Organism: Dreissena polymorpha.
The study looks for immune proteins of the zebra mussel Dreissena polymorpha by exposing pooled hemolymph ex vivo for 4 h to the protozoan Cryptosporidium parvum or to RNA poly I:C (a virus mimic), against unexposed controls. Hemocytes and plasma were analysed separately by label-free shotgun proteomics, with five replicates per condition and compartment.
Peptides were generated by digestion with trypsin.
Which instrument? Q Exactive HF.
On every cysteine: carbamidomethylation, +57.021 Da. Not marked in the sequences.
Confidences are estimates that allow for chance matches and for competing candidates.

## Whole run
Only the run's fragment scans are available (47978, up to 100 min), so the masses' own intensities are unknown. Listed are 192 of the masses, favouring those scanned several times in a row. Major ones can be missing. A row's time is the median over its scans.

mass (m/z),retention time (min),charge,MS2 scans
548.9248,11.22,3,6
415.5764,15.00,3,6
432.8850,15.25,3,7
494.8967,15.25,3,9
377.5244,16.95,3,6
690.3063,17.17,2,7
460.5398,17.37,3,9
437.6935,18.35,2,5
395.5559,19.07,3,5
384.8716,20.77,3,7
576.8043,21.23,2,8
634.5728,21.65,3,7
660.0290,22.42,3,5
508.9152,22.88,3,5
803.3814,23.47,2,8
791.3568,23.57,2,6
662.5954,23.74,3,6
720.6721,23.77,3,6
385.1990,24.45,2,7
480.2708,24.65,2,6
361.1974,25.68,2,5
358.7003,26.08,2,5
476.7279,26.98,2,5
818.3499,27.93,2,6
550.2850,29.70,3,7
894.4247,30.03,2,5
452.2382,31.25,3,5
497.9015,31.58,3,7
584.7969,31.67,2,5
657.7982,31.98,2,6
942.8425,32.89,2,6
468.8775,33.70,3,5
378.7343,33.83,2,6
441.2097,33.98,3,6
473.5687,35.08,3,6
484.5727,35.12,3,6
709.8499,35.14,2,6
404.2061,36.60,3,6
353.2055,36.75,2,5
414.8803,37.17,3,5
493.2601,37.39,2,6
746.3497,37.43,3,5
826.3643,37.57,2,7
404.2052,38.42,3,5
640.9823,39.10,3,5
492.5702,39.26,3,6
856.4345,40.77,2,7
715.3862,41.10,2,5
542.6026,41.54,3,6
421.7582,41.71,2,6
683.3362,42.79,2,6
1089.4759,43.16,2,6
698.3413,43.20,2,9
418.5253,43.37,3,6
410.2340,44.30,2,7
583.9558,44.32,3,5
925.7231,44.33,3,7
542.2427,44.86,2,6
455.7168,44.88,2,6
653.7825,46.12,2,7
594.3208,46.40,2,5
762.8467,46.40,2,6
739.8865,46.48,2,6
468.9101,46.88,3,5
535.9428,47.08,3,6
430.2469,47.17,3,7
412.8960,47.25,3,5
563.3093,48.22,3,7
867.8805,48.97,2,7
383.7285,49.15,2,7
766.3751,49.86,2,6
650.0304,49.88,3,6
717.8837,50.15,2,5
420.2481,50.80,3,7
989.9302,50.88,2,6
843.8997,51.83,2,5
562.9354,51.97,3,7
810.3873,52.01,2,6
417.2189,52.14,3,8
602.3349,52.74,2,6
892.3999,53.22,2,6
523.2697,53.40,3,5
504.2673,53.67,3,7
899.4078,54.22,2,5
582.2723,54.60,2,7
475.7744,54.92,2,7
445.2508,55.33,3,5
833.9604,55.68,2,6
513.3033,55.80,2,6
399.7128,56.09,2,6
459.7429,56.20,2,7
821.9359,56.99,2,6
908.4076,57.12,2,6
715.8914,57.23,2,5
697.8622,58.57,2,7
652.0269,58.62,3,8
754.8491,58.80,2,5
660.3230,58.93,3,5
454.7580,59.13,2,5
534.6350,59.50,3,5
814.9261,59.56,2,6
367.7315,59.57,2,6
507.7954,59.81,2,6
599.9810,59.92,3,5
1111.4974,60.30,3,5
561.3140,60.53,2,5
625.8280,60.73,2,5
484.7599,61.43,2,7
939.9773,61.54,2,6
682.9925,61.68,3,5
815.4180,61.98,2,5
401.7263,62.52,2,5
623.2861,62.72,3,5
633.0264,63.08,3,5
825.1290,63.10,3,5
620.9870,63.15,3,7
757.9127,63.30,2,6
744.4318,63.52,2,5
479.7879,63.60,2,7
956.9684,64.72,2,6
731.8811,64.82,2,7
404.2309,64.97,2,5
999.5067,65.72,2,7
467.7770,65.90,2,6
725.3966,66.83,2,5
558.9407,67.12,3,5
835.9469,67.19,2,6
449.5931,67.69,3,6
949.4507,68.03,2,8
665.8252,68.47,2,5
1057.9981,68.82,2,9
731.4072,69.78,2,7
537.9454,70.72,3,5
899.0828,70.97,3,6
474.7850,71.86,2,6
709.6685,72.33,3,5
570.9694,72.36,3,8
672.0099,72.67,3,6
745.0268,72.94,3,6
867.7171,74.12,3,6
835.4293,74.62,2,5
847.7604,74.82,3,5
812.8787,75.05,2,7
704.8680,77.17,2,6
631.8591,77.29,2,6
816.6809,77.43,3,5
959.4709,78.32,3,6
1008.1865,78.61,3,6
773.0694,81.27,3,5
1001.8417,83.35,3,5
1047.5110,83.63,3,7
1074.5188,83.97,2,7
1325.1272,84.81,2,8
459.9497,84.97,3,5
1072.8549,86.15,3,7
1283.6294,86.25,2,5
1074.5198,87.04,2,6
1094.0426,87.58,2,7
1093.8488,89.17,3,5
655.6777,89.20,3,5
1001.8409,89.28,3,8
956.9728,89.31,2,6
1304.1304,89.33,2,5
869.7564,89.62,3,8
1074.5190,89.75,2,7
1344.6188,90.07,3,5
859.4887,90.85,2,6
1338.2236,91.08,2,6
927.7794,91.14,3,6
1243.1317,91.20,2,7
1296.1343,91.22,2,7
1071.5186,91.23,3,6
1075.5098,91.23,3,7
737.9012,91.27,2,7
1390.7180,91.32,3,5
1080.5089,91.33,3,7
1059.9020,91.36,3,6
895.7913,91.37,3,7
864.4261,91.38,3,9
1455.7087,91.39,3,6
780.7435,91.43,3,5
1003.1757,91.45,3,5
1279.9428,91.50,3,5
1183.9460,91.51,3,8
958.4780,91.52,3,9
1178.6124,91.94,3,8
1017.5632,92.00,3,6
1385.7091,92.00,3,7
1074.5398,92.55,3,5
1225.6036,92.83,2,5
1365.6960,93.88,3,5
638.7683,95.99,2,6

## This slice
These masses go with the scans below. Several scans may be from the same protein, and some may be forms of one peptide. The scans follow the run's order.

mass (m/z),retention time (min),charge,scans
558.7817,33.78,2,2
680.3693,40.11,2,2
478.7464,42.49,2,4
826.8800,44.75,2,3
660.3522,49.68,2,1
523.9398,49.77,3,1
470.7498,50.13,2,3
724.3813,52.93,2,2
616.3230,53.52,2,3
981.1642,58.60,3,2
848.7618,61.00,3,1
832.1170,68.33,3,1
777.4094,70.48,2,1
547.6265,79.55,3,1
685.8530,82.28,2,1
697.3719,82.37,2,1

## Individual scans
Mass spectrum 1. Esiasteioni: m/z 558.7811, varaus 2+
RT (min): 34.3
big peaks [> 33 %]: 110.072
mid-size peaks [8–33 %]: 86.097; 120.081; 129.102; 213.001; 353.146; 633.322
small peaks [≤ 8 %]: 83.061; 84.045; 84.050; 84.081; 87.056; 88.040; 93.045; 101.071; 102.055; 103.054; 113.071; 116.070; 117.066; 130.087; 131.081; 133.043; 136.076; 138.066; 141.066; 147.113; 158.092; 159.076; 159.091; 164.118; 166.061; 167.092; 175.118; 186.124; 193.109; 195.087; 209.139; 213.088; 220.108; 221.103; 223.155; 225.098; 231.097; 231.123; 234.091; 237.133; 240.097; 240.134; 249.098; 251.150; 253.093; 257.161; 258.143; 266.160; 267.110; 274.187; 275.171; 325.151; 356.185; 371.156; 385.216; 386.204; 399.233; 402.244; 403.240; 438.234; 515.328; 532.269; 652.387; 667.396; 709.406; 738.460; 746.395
Likeliest peptide: [Gln->pyro-Glu]-QTGTITEQQK, 90%
Peak labels: 147.113 (y1); 275.171 (y2); 532.269 (y4); 633.322 (y5); 746.395 (y6); 213.088 (b2); 371.156 (b4); 129.102 (y1-H2O); 130.087 (y1-NH3); 257.161 (y2-H2O); 258.143 (y2-NH3); 385.216 (y3-H2O); 386.204 (y3-NH3); 353.146 (b4-H2O); 84.045 (a1); 84.081 (imm K-NH3); 86.097 (imm L/I); 101.071 (imm Q); 102.055 (imm E)

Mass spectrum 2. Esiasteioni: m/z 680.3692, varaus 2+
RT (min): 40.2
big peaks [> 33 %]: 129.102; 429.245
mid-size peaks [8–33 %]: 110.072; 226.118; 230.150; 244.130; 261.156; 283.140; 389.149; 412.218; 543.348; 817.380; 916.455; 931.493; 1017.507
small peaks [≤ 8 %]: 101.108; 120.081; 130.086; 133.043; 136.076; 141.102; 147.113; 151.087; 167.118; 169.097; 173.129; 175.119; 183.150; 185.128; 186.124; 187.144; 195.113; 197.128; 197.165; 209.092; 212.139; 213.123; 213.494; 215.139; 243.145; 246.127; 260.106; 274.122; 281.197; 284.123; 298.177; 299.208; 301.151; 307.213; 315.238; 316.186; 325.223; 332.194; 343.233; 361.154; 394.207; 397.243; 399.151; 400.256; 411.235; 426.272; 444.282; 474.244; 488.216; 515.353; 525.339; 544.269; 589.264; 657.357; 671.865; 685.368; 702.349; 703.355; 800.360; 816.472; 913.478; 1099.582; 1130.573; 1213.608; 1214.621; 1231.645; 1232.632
Likeliest peptide: KTITVCLDPANK, 99%
Peak labels: 147.113 (y1); 261.156 (y2); 332.194 (y3); 429.245 (y4); 544.269 (y5); 657.357 (y6); 817.380 (y7); 916.455 (y8); 1017.507 (y9); 1130.573 (y10); 1231.645 (y11); 230.150 (b2); 343.233 (b3); 444.282 (b4); 543.348 (b5); 816.472 (b7); 931.493 (b8); 1099.582 (b10); 1213.608 (b11); 129.102 (y1-H2O); 130.086 (y1-NH3); 243.145 (y2-H2O); 244.130 (y2-NH3); 411.235 (y4-H2O); 412.218 (y4-NH3); 800.360 (y7-NH3); 1214.621 (y11-NH3); 212.139 (b2-H2O); 213.123 (b2-NH3); 325.223 (b3-H2O); 426.272 (b4-H2O); 525.339 (b5-H2O); 685.368 (b6-H2O); 913.478 (b8-H2O); 101.108 (a1); 315.238 (a3); 515.353 (a5); 671.865 (precursor-NH3 2+); 141.102 (PA-CO internal); 169.097 (PA internal); 187.144 (TI-CO internal); 197.128 (TI-H2O internal); 215.139 (TI internal); 246.127 (CL-CO internal); 260.106 (VC internal); 274.122 (CL internal); 283.140 (PAN internal); 284.123 (DPA internal); 298.177 (TIT-H2O internal); 316.186 (TIT internal); 361.154 (TVC internal); 389.149 (CLD internal); 488.216 (VCLD internal); 133.043 (imm C(cam))

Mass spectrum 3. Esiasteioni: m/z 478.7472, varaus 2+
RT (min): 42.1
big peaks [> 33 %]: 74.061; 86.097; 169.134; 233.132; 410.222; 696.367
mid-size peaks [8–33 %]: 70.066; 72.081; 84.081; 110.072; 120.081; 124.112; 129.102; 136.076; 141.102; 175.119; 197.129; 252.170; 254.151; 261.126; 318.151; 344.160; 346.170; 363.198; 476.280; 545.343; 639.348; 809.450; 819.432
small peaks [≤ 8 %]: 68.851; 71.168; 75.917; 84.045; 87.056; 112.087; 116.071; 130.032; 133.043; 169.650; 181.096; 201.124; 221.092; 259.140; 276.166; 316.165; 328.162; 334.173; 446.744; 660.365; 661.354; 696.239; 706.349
Likeliest peptide: M[Oxidation]LGYLSTR, 99%
Peak labels: 175.119 (y1); 276.166 (y2); 363.198 (y3); 476.280 (y4); 639.348 (y5); 696.367 (y6); 809.450 (y7); 261.126 (b2); 318.151 (b3); 259.140 (y2-NH3); 346.170 (y3-NH3); 197.129 (b2-CH4SO); 254.151 (b3-CH4SO); 233.132 (a2); 446.744 (precursor-CH4SO 2+); 201.124 (LS internal); 221.092 (GY internal); 334.173 (LGY internal); 74.061 (imm T); 86.097 (imm L/I); 112.087 (imm R-NH3); 136.076 (imm Y)

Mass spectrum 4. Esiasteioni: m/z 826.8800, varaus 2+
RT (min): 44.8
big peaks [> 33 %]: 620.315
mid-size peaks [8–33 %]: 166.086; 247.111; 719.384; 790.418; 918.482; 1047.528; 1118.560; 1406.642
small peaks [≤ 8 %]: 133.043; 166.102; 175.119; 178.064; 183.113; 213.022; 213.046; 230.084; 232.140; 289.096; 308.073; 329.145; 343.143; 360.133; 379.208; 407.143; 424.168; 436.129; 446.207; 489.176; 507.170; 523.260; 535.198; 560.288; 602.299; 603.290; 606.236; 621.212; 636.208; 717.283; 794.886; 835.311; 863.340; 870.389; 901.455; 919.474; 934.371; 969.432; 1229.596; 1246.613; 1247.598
Likeliest peptide: VM[Oxidation]CQAEQAVPGSFGR, 99%
Peak labels: 175.119 (y1); 232.140 (y2); 379.208 (y3); 523.260 (y5); 620.315 (y6); 719.384 (y7); 790.418 (y8); 918.482 (y9); 1047.528 (y10); 1118.560 (y11); 1246.613 (y12); 1406.642 (y13); 247.111 (b2); 407.143 (b3); 535.198 (b4); 606.236 (b5); 863.340 (b7); 934.371 (b8); 602.299 (y6-H2O); 603.290 (y6-NH3); 901.455 (y9-NH3); 1229.596 (y12-NH3); 183.113 (b2-CH4SO); 343.143 (b3-CH4SO); 717.283 (b6-H2O); 794.886 (precursor-CH4SO 2+); 289.096 (CQ internal); 308.073 (M[Oxidation]C internal); 329.145 (QAE internal); 360.133 (CQA internal); 436.129 (M[Oxidation]CQ internal); 446.207 (PGSFG internal); 489.176 (CQAE internal); 507.170 (M[Oxidation]CQA internal); 133.043 (imm C(cam))

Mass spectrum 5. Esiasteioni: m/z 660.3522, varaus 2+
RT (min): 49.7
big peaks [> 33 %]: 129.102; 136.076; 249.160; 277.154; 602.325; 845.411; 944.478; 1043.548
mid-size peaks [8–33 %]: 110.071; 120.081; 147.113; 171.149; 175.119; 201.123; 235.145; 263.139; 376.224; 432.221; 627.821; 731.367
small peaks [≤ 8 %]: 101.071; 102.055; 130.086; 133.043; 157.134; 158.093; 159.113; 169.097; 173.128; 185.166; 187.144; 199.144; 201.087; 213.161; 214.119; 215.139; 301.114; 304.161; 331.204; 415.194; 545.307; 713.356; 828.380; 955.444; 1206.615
Likeliest peptide: LYVVNEGIQER, 99%
Peak labels: 175.119 (y1); 304.161 (y2); 432.221 (y3); 545.307 (y4); 602.325 (y5); 731.367 (y6); 845.411 (y7); 944.478 (y8); 1043.548 (y9); 1206.615 (y10); 277.154 (b2); 376.224 (b3); 158.093 (y1-NH3); 415.194 (y3-NH3); 713.356 (y6-H2O); 828.380 (y7-NH3); 249.160 (a2); 171.149 (VV-CO internal); 199.144 (VV internal); 214.119 (VN internal); 235.145 (YV-CO internal); 263.139 (YV internal); 301.114 (NEG internal); 101.071 (imm Q); 102.055 (imm E); 136.076 (imm Y)

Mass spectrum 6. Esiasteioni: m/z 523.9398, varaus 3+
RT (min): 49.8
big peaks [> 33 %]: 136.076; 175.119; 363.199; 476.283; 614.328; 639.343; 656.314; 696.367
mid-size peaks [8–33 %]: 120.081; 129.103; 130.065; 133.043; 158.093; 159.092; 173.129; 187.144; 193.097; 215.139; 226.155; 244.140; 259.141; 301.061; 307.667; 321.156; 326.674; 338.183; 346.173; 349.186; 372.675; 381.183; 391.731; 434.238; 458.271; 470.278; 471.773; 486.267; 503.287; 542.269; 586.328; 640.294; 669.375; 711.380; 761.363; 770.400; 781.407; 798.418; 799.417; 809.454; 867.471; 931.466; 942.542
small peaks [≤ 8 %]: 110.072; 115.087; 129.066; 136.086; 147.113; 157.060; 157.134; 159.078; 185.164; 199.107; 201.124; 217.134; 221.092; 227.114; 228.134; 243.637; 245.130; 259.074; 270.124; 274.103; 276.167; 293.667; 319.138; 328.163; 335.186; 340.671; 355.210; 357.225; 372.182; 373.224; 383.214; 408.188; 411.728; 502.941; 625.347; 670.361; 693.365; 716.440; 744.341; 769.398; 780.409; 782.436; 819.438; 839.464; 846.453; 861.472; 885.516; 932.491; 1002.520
Compared with scan 3, the neutral mass is about 613.32 Da heavier. The peaks in common include scan 3's y1, y2, y3, y4, y5, y6 and y7. Moved by the same mass: scan 3's b3 to 931.466 (b8 here).
Likeliest peptide: SRIEQM[Oxidation]LGYLSTR, 99%
Peak labels: 175.119 (y1); 276.167 (y2); 363.199 (y3); 476.283 (y4); 639.343 (y5); 696.367 (y6); 809.454 (y7); 244.140 (b2); 357.225 (b3); 486.267 (b4); 243.637 (b4 2+); 614.328 (b5); 307.667 (b5 2+); 761.363 (b6); 381.183 (b6 2+); 931.466 (b8); 158.093 (y1-NH3); 259.141 (y2-NH3); 346.173 (y3-NH3); 458.271 (y4-H2O); 227.114 (b2-NH3); 744.341 (b6-NH3); 372.182 (b6-H2O 2+); 372.675 (b6-NH3 2+); 867.471 (b8-CH4SO); 586.328 (a5); 173.129 (LS-CO internal); 193.097 (GY-CO internal); 201.124 (LS internal); 221.092 (GY internal); 136.076 (imm Y)
Probable co-eluting peptide: KPFPPGSSINGFYR [z=3] - 226.155 (b2); 338.183 (y2); 373.224 (b3); 470.278 (b4); 542.269 (y4); 656.314 (y5); 711.380 (b7); 769.398 (y6); 798.418 (b8)

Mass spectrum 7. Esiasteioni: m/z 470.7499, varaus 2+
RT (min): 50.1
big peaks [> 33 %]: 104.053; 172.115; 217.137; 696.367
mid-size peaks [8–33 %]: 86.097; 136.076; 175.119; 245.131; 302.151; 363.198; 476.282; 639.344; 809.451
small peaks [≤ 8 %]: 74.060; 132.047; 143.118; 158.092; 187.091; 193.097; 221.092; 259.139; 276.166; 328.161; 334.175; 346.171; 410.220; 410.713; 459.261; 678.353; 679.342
Relative to scan 3, this peptide measures about 15.99 Da lighter. Shared peaks include scan 3's y1, y2, y3, y4, y5, y6 and y7. Moved by the same mass: that scan's b2 to 245.131, b3 to 302.151.
Likeliest peptide: MLGYLSTR, 99%
Peak labels: 175.119 (y1); 276.166 (y2); 363.198 (y3); 476.282 (y4); 639.344 (y5); 696.367 (y6); 809.451 (y7); 245.131 (b2); 302.151 (b3); 158.092 (y1-NH3); 259.139 (y2-NH3); 346.171 (y3-NH3); 678.353 (y6-H2O); 679.342 (y6-NH3); 217.137 (a2); 193.097 (GY-CO internal); 221.092 (GY internal); 334.175 (LGY internal); 74.060 (imm T); 86.097 (imm L/I); 104.053 (imm M); 136.076 (imm Y)

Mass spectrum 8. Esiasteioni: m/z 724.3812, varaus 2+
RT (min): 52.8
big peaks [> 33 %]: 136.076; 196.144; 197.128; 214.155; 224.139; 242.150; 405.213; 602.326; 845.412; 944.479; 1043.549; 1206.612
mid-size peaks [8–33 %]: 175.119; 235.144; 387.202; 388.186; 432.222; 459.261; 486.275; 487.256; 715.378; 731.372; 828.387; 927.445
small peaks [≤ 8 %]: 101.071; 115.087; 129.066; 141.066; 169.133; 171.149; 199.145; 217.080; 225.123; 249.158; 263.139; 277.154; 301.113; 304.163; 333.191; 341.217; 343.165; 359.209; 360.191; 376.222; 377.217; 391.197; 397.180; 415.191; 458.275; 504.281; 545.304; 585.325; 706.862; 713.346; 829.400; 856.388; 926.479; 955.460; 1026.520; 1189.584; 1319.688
Compared with scan 5, this peptide measures about 128.06 Da heavier. The peaks in common include that scan's y3, y4, y5, y6, y7, y8, y9 and y10. Shifted by that mass: that scan's b2 to 405.213 (b3 here), b3 to 504.281 (b4 here).
Likeliest peptide: QLYVVNEGIQER, 99%
Peak labels: 175.119 (y1); 304.163 (y2); 432.222 (y3); 545.304 (y4); 602.326 (y5); 731.372 (y6); 845.412 (y7); 944.479 (y8); 1043.549 (y9); 1206.612 (y10); 1319.688 (y11); 242.150 (b2); 405.213 (b3); 504.281 (b4); 415.191 (y3-NH3); 828.387 (y7-NH3); 927.445 (y8-NH3); 1026.520 (y9-NH3); 1189.584 (y10-NH3); 224.139 (b2-H2O); 225.123 (b2-NH3); 387.202 (b3-H2O); 388.186 (b3-NH3); 486.275 (b4-H2O); 487.256 (b4-NH3); 101.071 (a1); 214.155 (a2); 377.217 (a3); 715.378 (precursor-H2O 2+); 171.149 (VV-CO internal); 199.145 (VV internal); 235.144 (YV-CO internal); 249.158 (LY-CO internal); 263.139 (YV internal); 277.154 (LY internal); 301.113 (NEG internal); 376.222 (LYV internal); 136.076 (imm Y)

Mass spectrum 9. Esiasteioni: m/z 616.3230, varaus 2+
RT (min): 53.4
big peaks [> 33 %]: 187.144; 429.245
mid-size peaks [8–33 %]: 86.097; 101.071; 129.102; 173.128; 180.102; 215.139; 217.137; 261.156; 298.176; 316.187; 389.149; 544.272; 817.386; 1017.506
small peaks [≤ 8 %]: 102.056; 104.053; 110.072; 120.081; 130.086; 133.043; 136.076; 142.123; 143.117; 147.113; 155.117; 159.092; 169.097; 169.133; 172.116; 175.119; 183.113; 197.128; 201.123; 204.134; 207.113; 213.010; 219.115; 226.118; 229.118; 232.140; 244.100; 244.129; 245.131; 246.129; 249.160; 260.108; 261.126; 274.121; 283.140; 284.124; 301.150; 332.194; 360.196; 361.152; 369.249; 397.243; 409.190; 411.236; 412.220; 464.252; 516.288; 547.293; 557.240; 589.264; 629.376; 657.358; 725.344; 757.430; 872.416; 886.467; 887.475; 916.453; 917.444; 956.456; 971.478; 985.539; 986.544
Against scan 2, the neutral mass is about 128.09 Da lighter. Shared peaks include that scan's y2, y3, y4, y5, y6, y7, y8 and y9. Shifted by that mass: that scan's b3 to 215.139 (b2 here), b4 to 316.187 (b3 here), b10 to 971.478 (b9 here).
Likeliest peptide: TITVCLDPANK, 99%
Peak labels: 147.113 (y1); 261.156 (y2); 332.194 (y3); 429.245 (y4); 544.272 (y5); 657.358 (y6); 817.386 (y7); 916.453 (y8); 1017.506 (y9); 215.139 (b2); 316.187 (b3); 971.478 (b9); 129.102 (y1-H2O); 130.086 (y1-NH3); 244.129 (y2-NH3); 411.236 (y4-H2O); 412.220 (y4-NH3); 197.128 (b2-H2O); 298.176 (b3-H2O); 397.243 (b4-H2O); 187.144 (a2); 169.097 (PA internal); 173.128 (TV-CO internal); 183.113 (TV-H2O internal); 201.123 (TV internal); 229.118 (LD internal); 246.129 (CL-CO internal); 260.108 (VC internal); 274.121 (CL internal); 283.140 (PAN internal); 284.124 (DPA internal); 361.152 (TVC internal); 389.149 (CLD internal); 86.097 (imm L/I); 133.043 (imm C(cam))

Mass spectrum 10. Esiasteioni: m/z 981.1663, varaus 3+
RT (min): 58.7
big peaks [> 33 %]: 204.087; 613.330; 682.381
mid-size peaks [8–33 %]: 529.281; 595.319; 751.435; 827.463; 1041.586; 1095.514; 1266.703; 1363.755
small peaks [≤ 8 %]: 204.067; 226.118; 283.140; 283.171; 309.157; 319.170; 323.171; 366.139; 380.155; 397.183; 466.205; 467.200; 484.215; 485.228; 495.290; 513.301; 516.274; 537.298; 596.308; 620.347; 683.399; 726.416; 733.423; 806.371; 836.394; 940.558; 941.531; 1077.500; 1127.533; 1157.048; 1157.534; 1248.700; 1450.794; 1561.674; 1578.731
Likeliest peptide: GVDKLCYGTTPGQNSPPQTLTLPPNSAK, 90%
Peak labels: 516.274 (y5); 613.330 (y6); 726.416 (y7); 827.463 (y8); 940.558 (y9); 1041.586 (y10); 1266.703 (y12); 1363.755 (y13); 682.381 (y13 2+); 1450.794 (y14); 513.301 (b5); 836.394 (b7); 1095.514 (b10); 1578.731 (b15); 595.319 (y6-H2O); 596.308 (y6-NH3); 1248.700 (y12-H2O); 495.290 (b5-H2O); 1077.500 (b10-H2O); 1561.674 (b15-NH3); 226.118 (PQ internal); 283.140 (PGQ internal); 309.157 (PPN internal); 323.171 (PPQ internal); 397.183 (PGQN internal); 484.215 (PGQNS internal); 537.298 (PPQTL internal)

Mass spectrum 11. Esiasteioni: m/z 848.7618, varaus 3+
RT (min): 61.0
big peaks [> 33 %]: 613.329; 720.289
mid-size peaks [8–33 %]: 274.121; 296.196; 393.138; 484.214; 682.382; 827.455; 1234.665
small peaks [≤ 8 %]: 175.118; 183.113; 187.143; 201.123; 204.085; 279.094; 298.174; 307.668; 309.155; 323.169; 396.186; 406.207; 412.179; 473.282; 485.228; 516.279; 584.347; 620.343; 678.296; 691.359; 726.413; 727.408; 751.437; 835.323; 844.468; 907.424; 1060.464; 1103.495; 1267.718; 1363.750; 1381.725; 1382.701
Likeliest peptide: LCYGTTPGQNSPPQTLTLPPNSAK as its M+2 isotope, 90%
Peak labels: 516.279 (y5); 613.329 (y6); 726.413 (y7); 827.455 (y8); 1363.750 (y13); 682.382 (y13 2+); 274.121 (b2); 201.123 (y2-NH3); 678.296 (b6-H2O); 309.155 (PPN internal); 323.169 (PPQ internal); 396.186 (NSPP internal); 484.214 (PGQNS internal)

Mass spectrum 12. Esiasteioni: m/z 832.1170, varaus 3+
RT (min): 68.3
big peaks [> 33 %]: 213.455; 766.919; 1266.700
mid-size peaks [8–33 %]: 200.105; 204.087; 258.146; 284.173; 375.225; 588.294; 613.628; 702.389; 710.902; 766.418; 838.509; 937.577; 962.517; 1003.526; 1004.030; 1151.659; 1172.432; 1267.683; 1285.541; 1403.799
Likeliest peptide: RPITVSALVVDDHQPYVDIVEK as its M+1 isotope, 90%
Peak labels: 375.225 (y3); 962.517 (y8); 838.509 (b8); 937.577 (b9); 1151.659 (b11); 1266.700 (b12); 702.389 (b13 2+); 766.418 (b14 2+); 1003.526 (b18 2+); 258.146 (y2-H2O); 766.919 (b14 2+ M+1); 1004.030 (b18 2+ M+1)

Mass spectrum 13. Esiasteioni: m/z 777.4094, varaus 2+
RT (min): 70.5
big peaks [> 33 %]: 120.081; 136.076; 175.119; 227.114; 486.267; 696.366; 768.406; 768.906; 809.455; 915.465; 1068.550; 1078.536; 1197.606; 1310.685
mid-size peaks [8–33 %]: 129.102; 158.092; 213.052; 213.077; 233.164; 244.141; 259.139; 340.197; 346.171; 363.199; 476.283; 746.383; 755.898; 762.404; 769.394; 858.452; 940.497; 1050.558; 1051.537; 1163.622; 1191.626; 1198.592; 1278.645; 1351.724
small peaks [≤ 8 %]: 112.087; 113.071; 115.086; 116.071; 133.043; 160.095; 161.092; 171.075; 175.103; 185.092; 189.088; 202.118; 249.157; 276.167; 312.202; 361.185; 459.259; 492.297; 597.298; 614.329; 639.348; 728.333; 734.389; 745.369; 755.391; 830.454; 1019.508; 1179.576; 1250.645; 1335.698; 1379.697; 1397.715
Compared with scan 6, the neutral mass is about 15.99 Da lighter. Recurring here: scan 6's b5, y1, y2, y3, y4, y5, y6 and y7. Shifted by that mass: scan 6's b6 to 745.369, b8 to 915.465.
Likeliest peptide: SRIEQMLGYLSTR, 99%
Peak labels: 175.119 (y1); 276.167 (y2); 363.199 (y3); 476.283 (y4); 639.348 (y5); 696.366 (y6); 809.455 (y7); 940.497 (y8); 1068.550 (y9); 1197.606 (y10); 1310.685 (y11); 244.141 (b2); 486.267 (b4); 614.329 (b5); 745.369 (b6); 858.452 (b7); 915.465 (b8); 1078.536 (b9); 1191.626 (b10); 1278.645 (b11); 1379.697 (b12); 158.092 (y1-NH3); 259.139 (y2-NH3); 346.171 (y3-NH3); 459.259 (y4-NH3); 1050.558 (y9-H2O); 1051.537 (y9-NH3); 1179.576 (y10-H2O); 227.114 (b2-NH3); 340.197 (b3-NH3); 597.298 (b5-NH3); 728.333 (b6-NH3); 830.454 (a7); 1163.622 (a10); 768.406 (precursor-H2O 2+); 768.906 (precursor-NH3 2+); 161.092 (ST-CO internal); 171.075 (ST-H2O internal); 189.088 (ST internal); 112.087 (imm R-NH3); 136.076 (imm Y)

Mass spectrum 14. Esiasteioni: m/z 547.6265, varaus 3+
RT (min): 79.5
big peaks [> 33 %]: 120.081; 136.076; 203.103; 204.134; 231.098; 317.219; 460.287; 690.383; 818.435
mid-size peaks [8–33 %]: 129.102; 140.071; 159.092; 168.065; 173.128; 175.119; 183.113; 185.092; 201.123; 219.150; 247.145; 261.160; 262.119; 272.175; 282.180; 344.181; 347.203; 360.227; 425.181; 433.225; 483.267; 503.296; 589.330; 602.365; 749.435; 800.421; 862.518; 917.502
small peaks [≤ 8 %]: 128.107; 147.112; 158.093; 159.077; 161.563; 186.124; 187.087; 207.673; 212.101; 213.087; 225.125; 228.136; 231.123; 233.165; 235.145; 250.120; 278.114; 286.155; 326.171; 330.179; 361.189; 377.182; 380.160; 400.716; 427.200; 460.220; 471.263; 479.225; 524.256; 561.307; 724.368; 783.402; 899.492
Likeliest peptide: VTVFNYVQTELTAR, 99%
Peak labels: 175.119 (y1); 347.203 (y3); 460.287 (y4); 589.330 (y5); 690.383 (y6); 818.435 (y7); 917.502 (y8); 201.123 (b2); 561.307 (b5); 724.368 (b6); 158.093 (y1-NH3); 330.179 (y3-NH3); 800.421 (y7-H2O); 400.716 (y7-H2O 2+); 899.492 (y8-H2O); 183.113 (b2-H2O); 282.180 (b3-H2O); 173.128 (a2); 361.189 (VFN internal); 377.182 (NYV internal); 425.181 (FNY internal); 120.081 (imm F); 136.076 (imm Y)
Probable co-eluting peptide: TELFVWIGK [z=2] - 147.112 (y1); 204.134 (y2); 231.098 (b2); 317.219 (y3); 344.181 (b3); 503.296 (y4); 602.365 (y5); 749.435 (y6); 862.518 (y7)

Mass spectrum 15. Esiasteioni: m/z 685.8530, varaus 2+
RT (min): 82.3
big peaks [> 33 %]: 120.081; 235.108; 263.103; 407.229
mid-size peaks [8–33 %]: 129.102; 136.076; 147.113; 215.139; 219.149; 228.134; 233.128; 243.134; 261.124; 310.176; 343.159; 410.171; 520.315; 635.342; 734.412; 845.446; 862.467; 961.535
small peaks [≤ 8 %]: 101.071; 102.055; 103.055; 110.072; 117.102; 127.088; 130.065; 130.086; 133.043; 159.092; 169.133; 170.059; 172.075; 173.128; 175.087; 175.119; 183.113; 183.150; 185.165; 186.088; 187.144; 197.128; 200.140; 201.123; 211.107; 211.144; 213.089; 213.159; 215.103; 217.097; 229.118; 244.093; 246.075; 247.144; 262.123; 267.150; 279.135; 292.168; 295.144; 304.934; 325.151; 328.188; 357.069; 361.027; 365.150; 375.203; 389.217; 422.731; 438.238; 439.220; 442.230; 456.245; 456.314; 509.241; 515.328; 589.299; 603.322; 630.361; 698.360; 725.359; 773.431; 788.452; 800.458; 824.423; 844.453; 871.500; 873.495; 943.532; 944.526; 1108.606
Likeliest peptide: DFFVQVDLPYK, 99%
Peak labels: 147.113 (y1); 310.176 (y2); 407.229 (y3); 520.315 (y4); 635.342 (y5); 734.412 (y6); 862.467 (y7); 961.535 (y8); 1108.606 (y9); 263.103 (b2); 410.171 (b3); 509.241 (b4); 129.102 (y1-H2O); 130.086 (y1-NH3); 292.168 (y2-H2O); 389.217 (y3-H2O); 844.453 (y7-H2O); 845.446 (y7-NH3); 422.731 (y7-H2O 2+); 943.532 (y8-H2O); 235.108 (a2); 183.150 (LP-CO internal); 200.140 (VQ-CO internal); 201.123 (DL-CO internal); 211.144 (LP internal); 215.103 (VD internal); 219.149 (FV-CO internal); 228.134 (VQ internal); 229.118 (DL internal); 233.128 (PY-CO internal); 247.144 (FV internal); 261.124 (PY internal); 267.150 (FF-CO internal); 295.144 (FF internal); 328.188 (VDL internal); 343.159 (QVD internal); 375.203 (FVQ internal); 442.230 (VQVD internal); 456.245 (QVDL internal); 101.071 (imm Q); 120.081 (imm F); 136.076 (imm Y)

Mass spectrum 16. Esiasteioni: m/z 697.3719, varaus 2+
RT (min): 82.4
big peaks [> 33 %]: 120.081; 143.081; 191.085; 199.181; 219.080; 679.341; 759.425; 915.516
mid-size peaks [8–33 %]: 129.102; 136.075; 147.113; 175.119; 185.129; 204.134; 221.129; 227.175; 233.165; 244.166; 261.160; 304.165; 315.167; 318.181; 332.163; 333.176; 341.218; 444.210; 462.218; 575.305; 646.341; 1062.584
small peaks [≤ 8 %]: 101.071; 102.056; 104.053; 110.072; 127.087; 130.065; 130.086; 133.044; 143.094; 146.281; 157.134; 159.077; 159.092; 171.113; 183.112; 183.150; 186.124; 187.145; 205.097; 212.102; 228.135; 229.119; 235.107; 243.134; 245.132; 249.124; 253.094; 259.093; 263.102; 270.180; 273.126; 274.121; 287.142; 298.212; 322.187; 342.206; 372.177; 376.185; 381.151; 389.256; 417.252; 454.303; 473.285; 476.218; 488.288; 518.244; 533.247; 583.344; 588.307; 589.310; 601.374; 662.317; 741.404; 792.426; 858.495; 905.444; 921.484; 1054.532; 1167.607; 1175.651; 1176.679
Likeliest peptide: SMLFGVIALEEGK, 99%
Peak labels: 147.113 (y1); 204.134 (y2); 333.176 (y3); 462.218 (y4); 575.305 (y5); 646.341 (y6); 759.425 (y7); 858.495 (y8); 915.516 (y9); 1062.584 (y10); 219.080 (b2); 332.163 (b3); 129.102 (y1-H2O); 130.086 (y1-NH3); 186.124 (y2-H2O); 315.167 (y3-H2O); 444.210 (y4-H2O); 518.244 (b5-H2O); 191.085 (a2); 304.165 (a3); 157.134 (IA-CO internal); 185.129 (IA internal); 205.097 (FG internal); 233.165 (LF-CO internal); 243.134 (LE internal); 245.132 (ML internal); 259.093 (EE internal); 261.160 (LF internal); 270.180 (GVI internal); 298.212 (IAL internal); 318.181 (LFG internal); 341.218 (GVIA internal); 372.177 (LEE internal); 417.252 (LFGV internal); 102.056 (imm E); 104.053 (imm M); 120.081 (imm F)

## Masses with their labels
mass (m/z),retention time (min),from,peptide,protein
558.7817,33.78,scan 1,[Gln->pyro-Glu]-QTGTITEQQK,NTR domain-containing protein (A0A9D4E2J1)
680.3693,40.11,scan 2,KTITVCLDPANK,NTR domain-containing protein (A0A9D4E2J1)
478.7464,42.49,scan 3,M[Oxidation]LGYLSTR,NTR domain-containing protein (A0A9D4E2J1)
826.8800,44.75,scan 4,VM[Oxidation]CQAEQAVPGSFGR,NTR domain-containing protein (A0A9D4E2J1)
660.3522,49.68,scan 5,LYVVNEGIQER,NTR domain-containing protein (A0A9D4E2J1)
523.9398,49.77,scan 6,SRIEQM[Oxidation]LGYLSTR,NTR domain-containing protein (A0A9D4E2J1)
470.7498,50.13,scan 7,MLGYLSTR,NTR domain-containing protein (A0A9D4E2J1)
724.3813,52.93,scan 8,QLYVVNEGIQER,NTR domain-containing protein (A0A9D4E2J1)
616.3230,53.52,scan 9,TITVCLDPANK,NTR domain-containing protein (A0A9D4E2J1)
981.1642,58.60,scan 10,GVDKLCYGTTPGQNSPPQTLTLPPNSAK,NTR domain-containing protein (A0A9D4E2J1)
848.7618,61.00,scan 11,LCYGTTPGQNSPPQTLTLPPNSAK as its M+2 isotope,NTR domain-containing protein (A0A9D4E2J1)
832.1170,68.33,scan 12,RPITVSALVVDDHQPYVDIVEK as its M+1 isotope,NTR domain-containing protein (A0A9D4E2J1)
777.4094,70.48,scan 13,SRIEQMLGYLSTR,NTR domain-containing protein (A0A9D4E2J1)
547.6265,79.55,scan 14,VTVFNYVQTELTAR,NTR domain-containing protein (A0A9D4E2J1)
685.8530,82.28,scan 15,DFFVQVDLPYK,NTR domain-containing protein (A0A9D4E2J1)
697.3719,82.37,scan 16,SMLFGVIALEEGK,NTR domain-containing protein (A0A9D4E2J1)

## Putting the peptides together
- Scans 1, 2, 3, 4, 5, 6, 7, 8, 9, 10, 11, 12, 13, 14, 15 and 16: 14 peptides of NTR domain-containing protein (DPMN_172131, A0A9D4E2J1). These scans cover residues 841-851, 862-875, 880-966, 1059-1068 and 1113-1140 of its 1747 residues.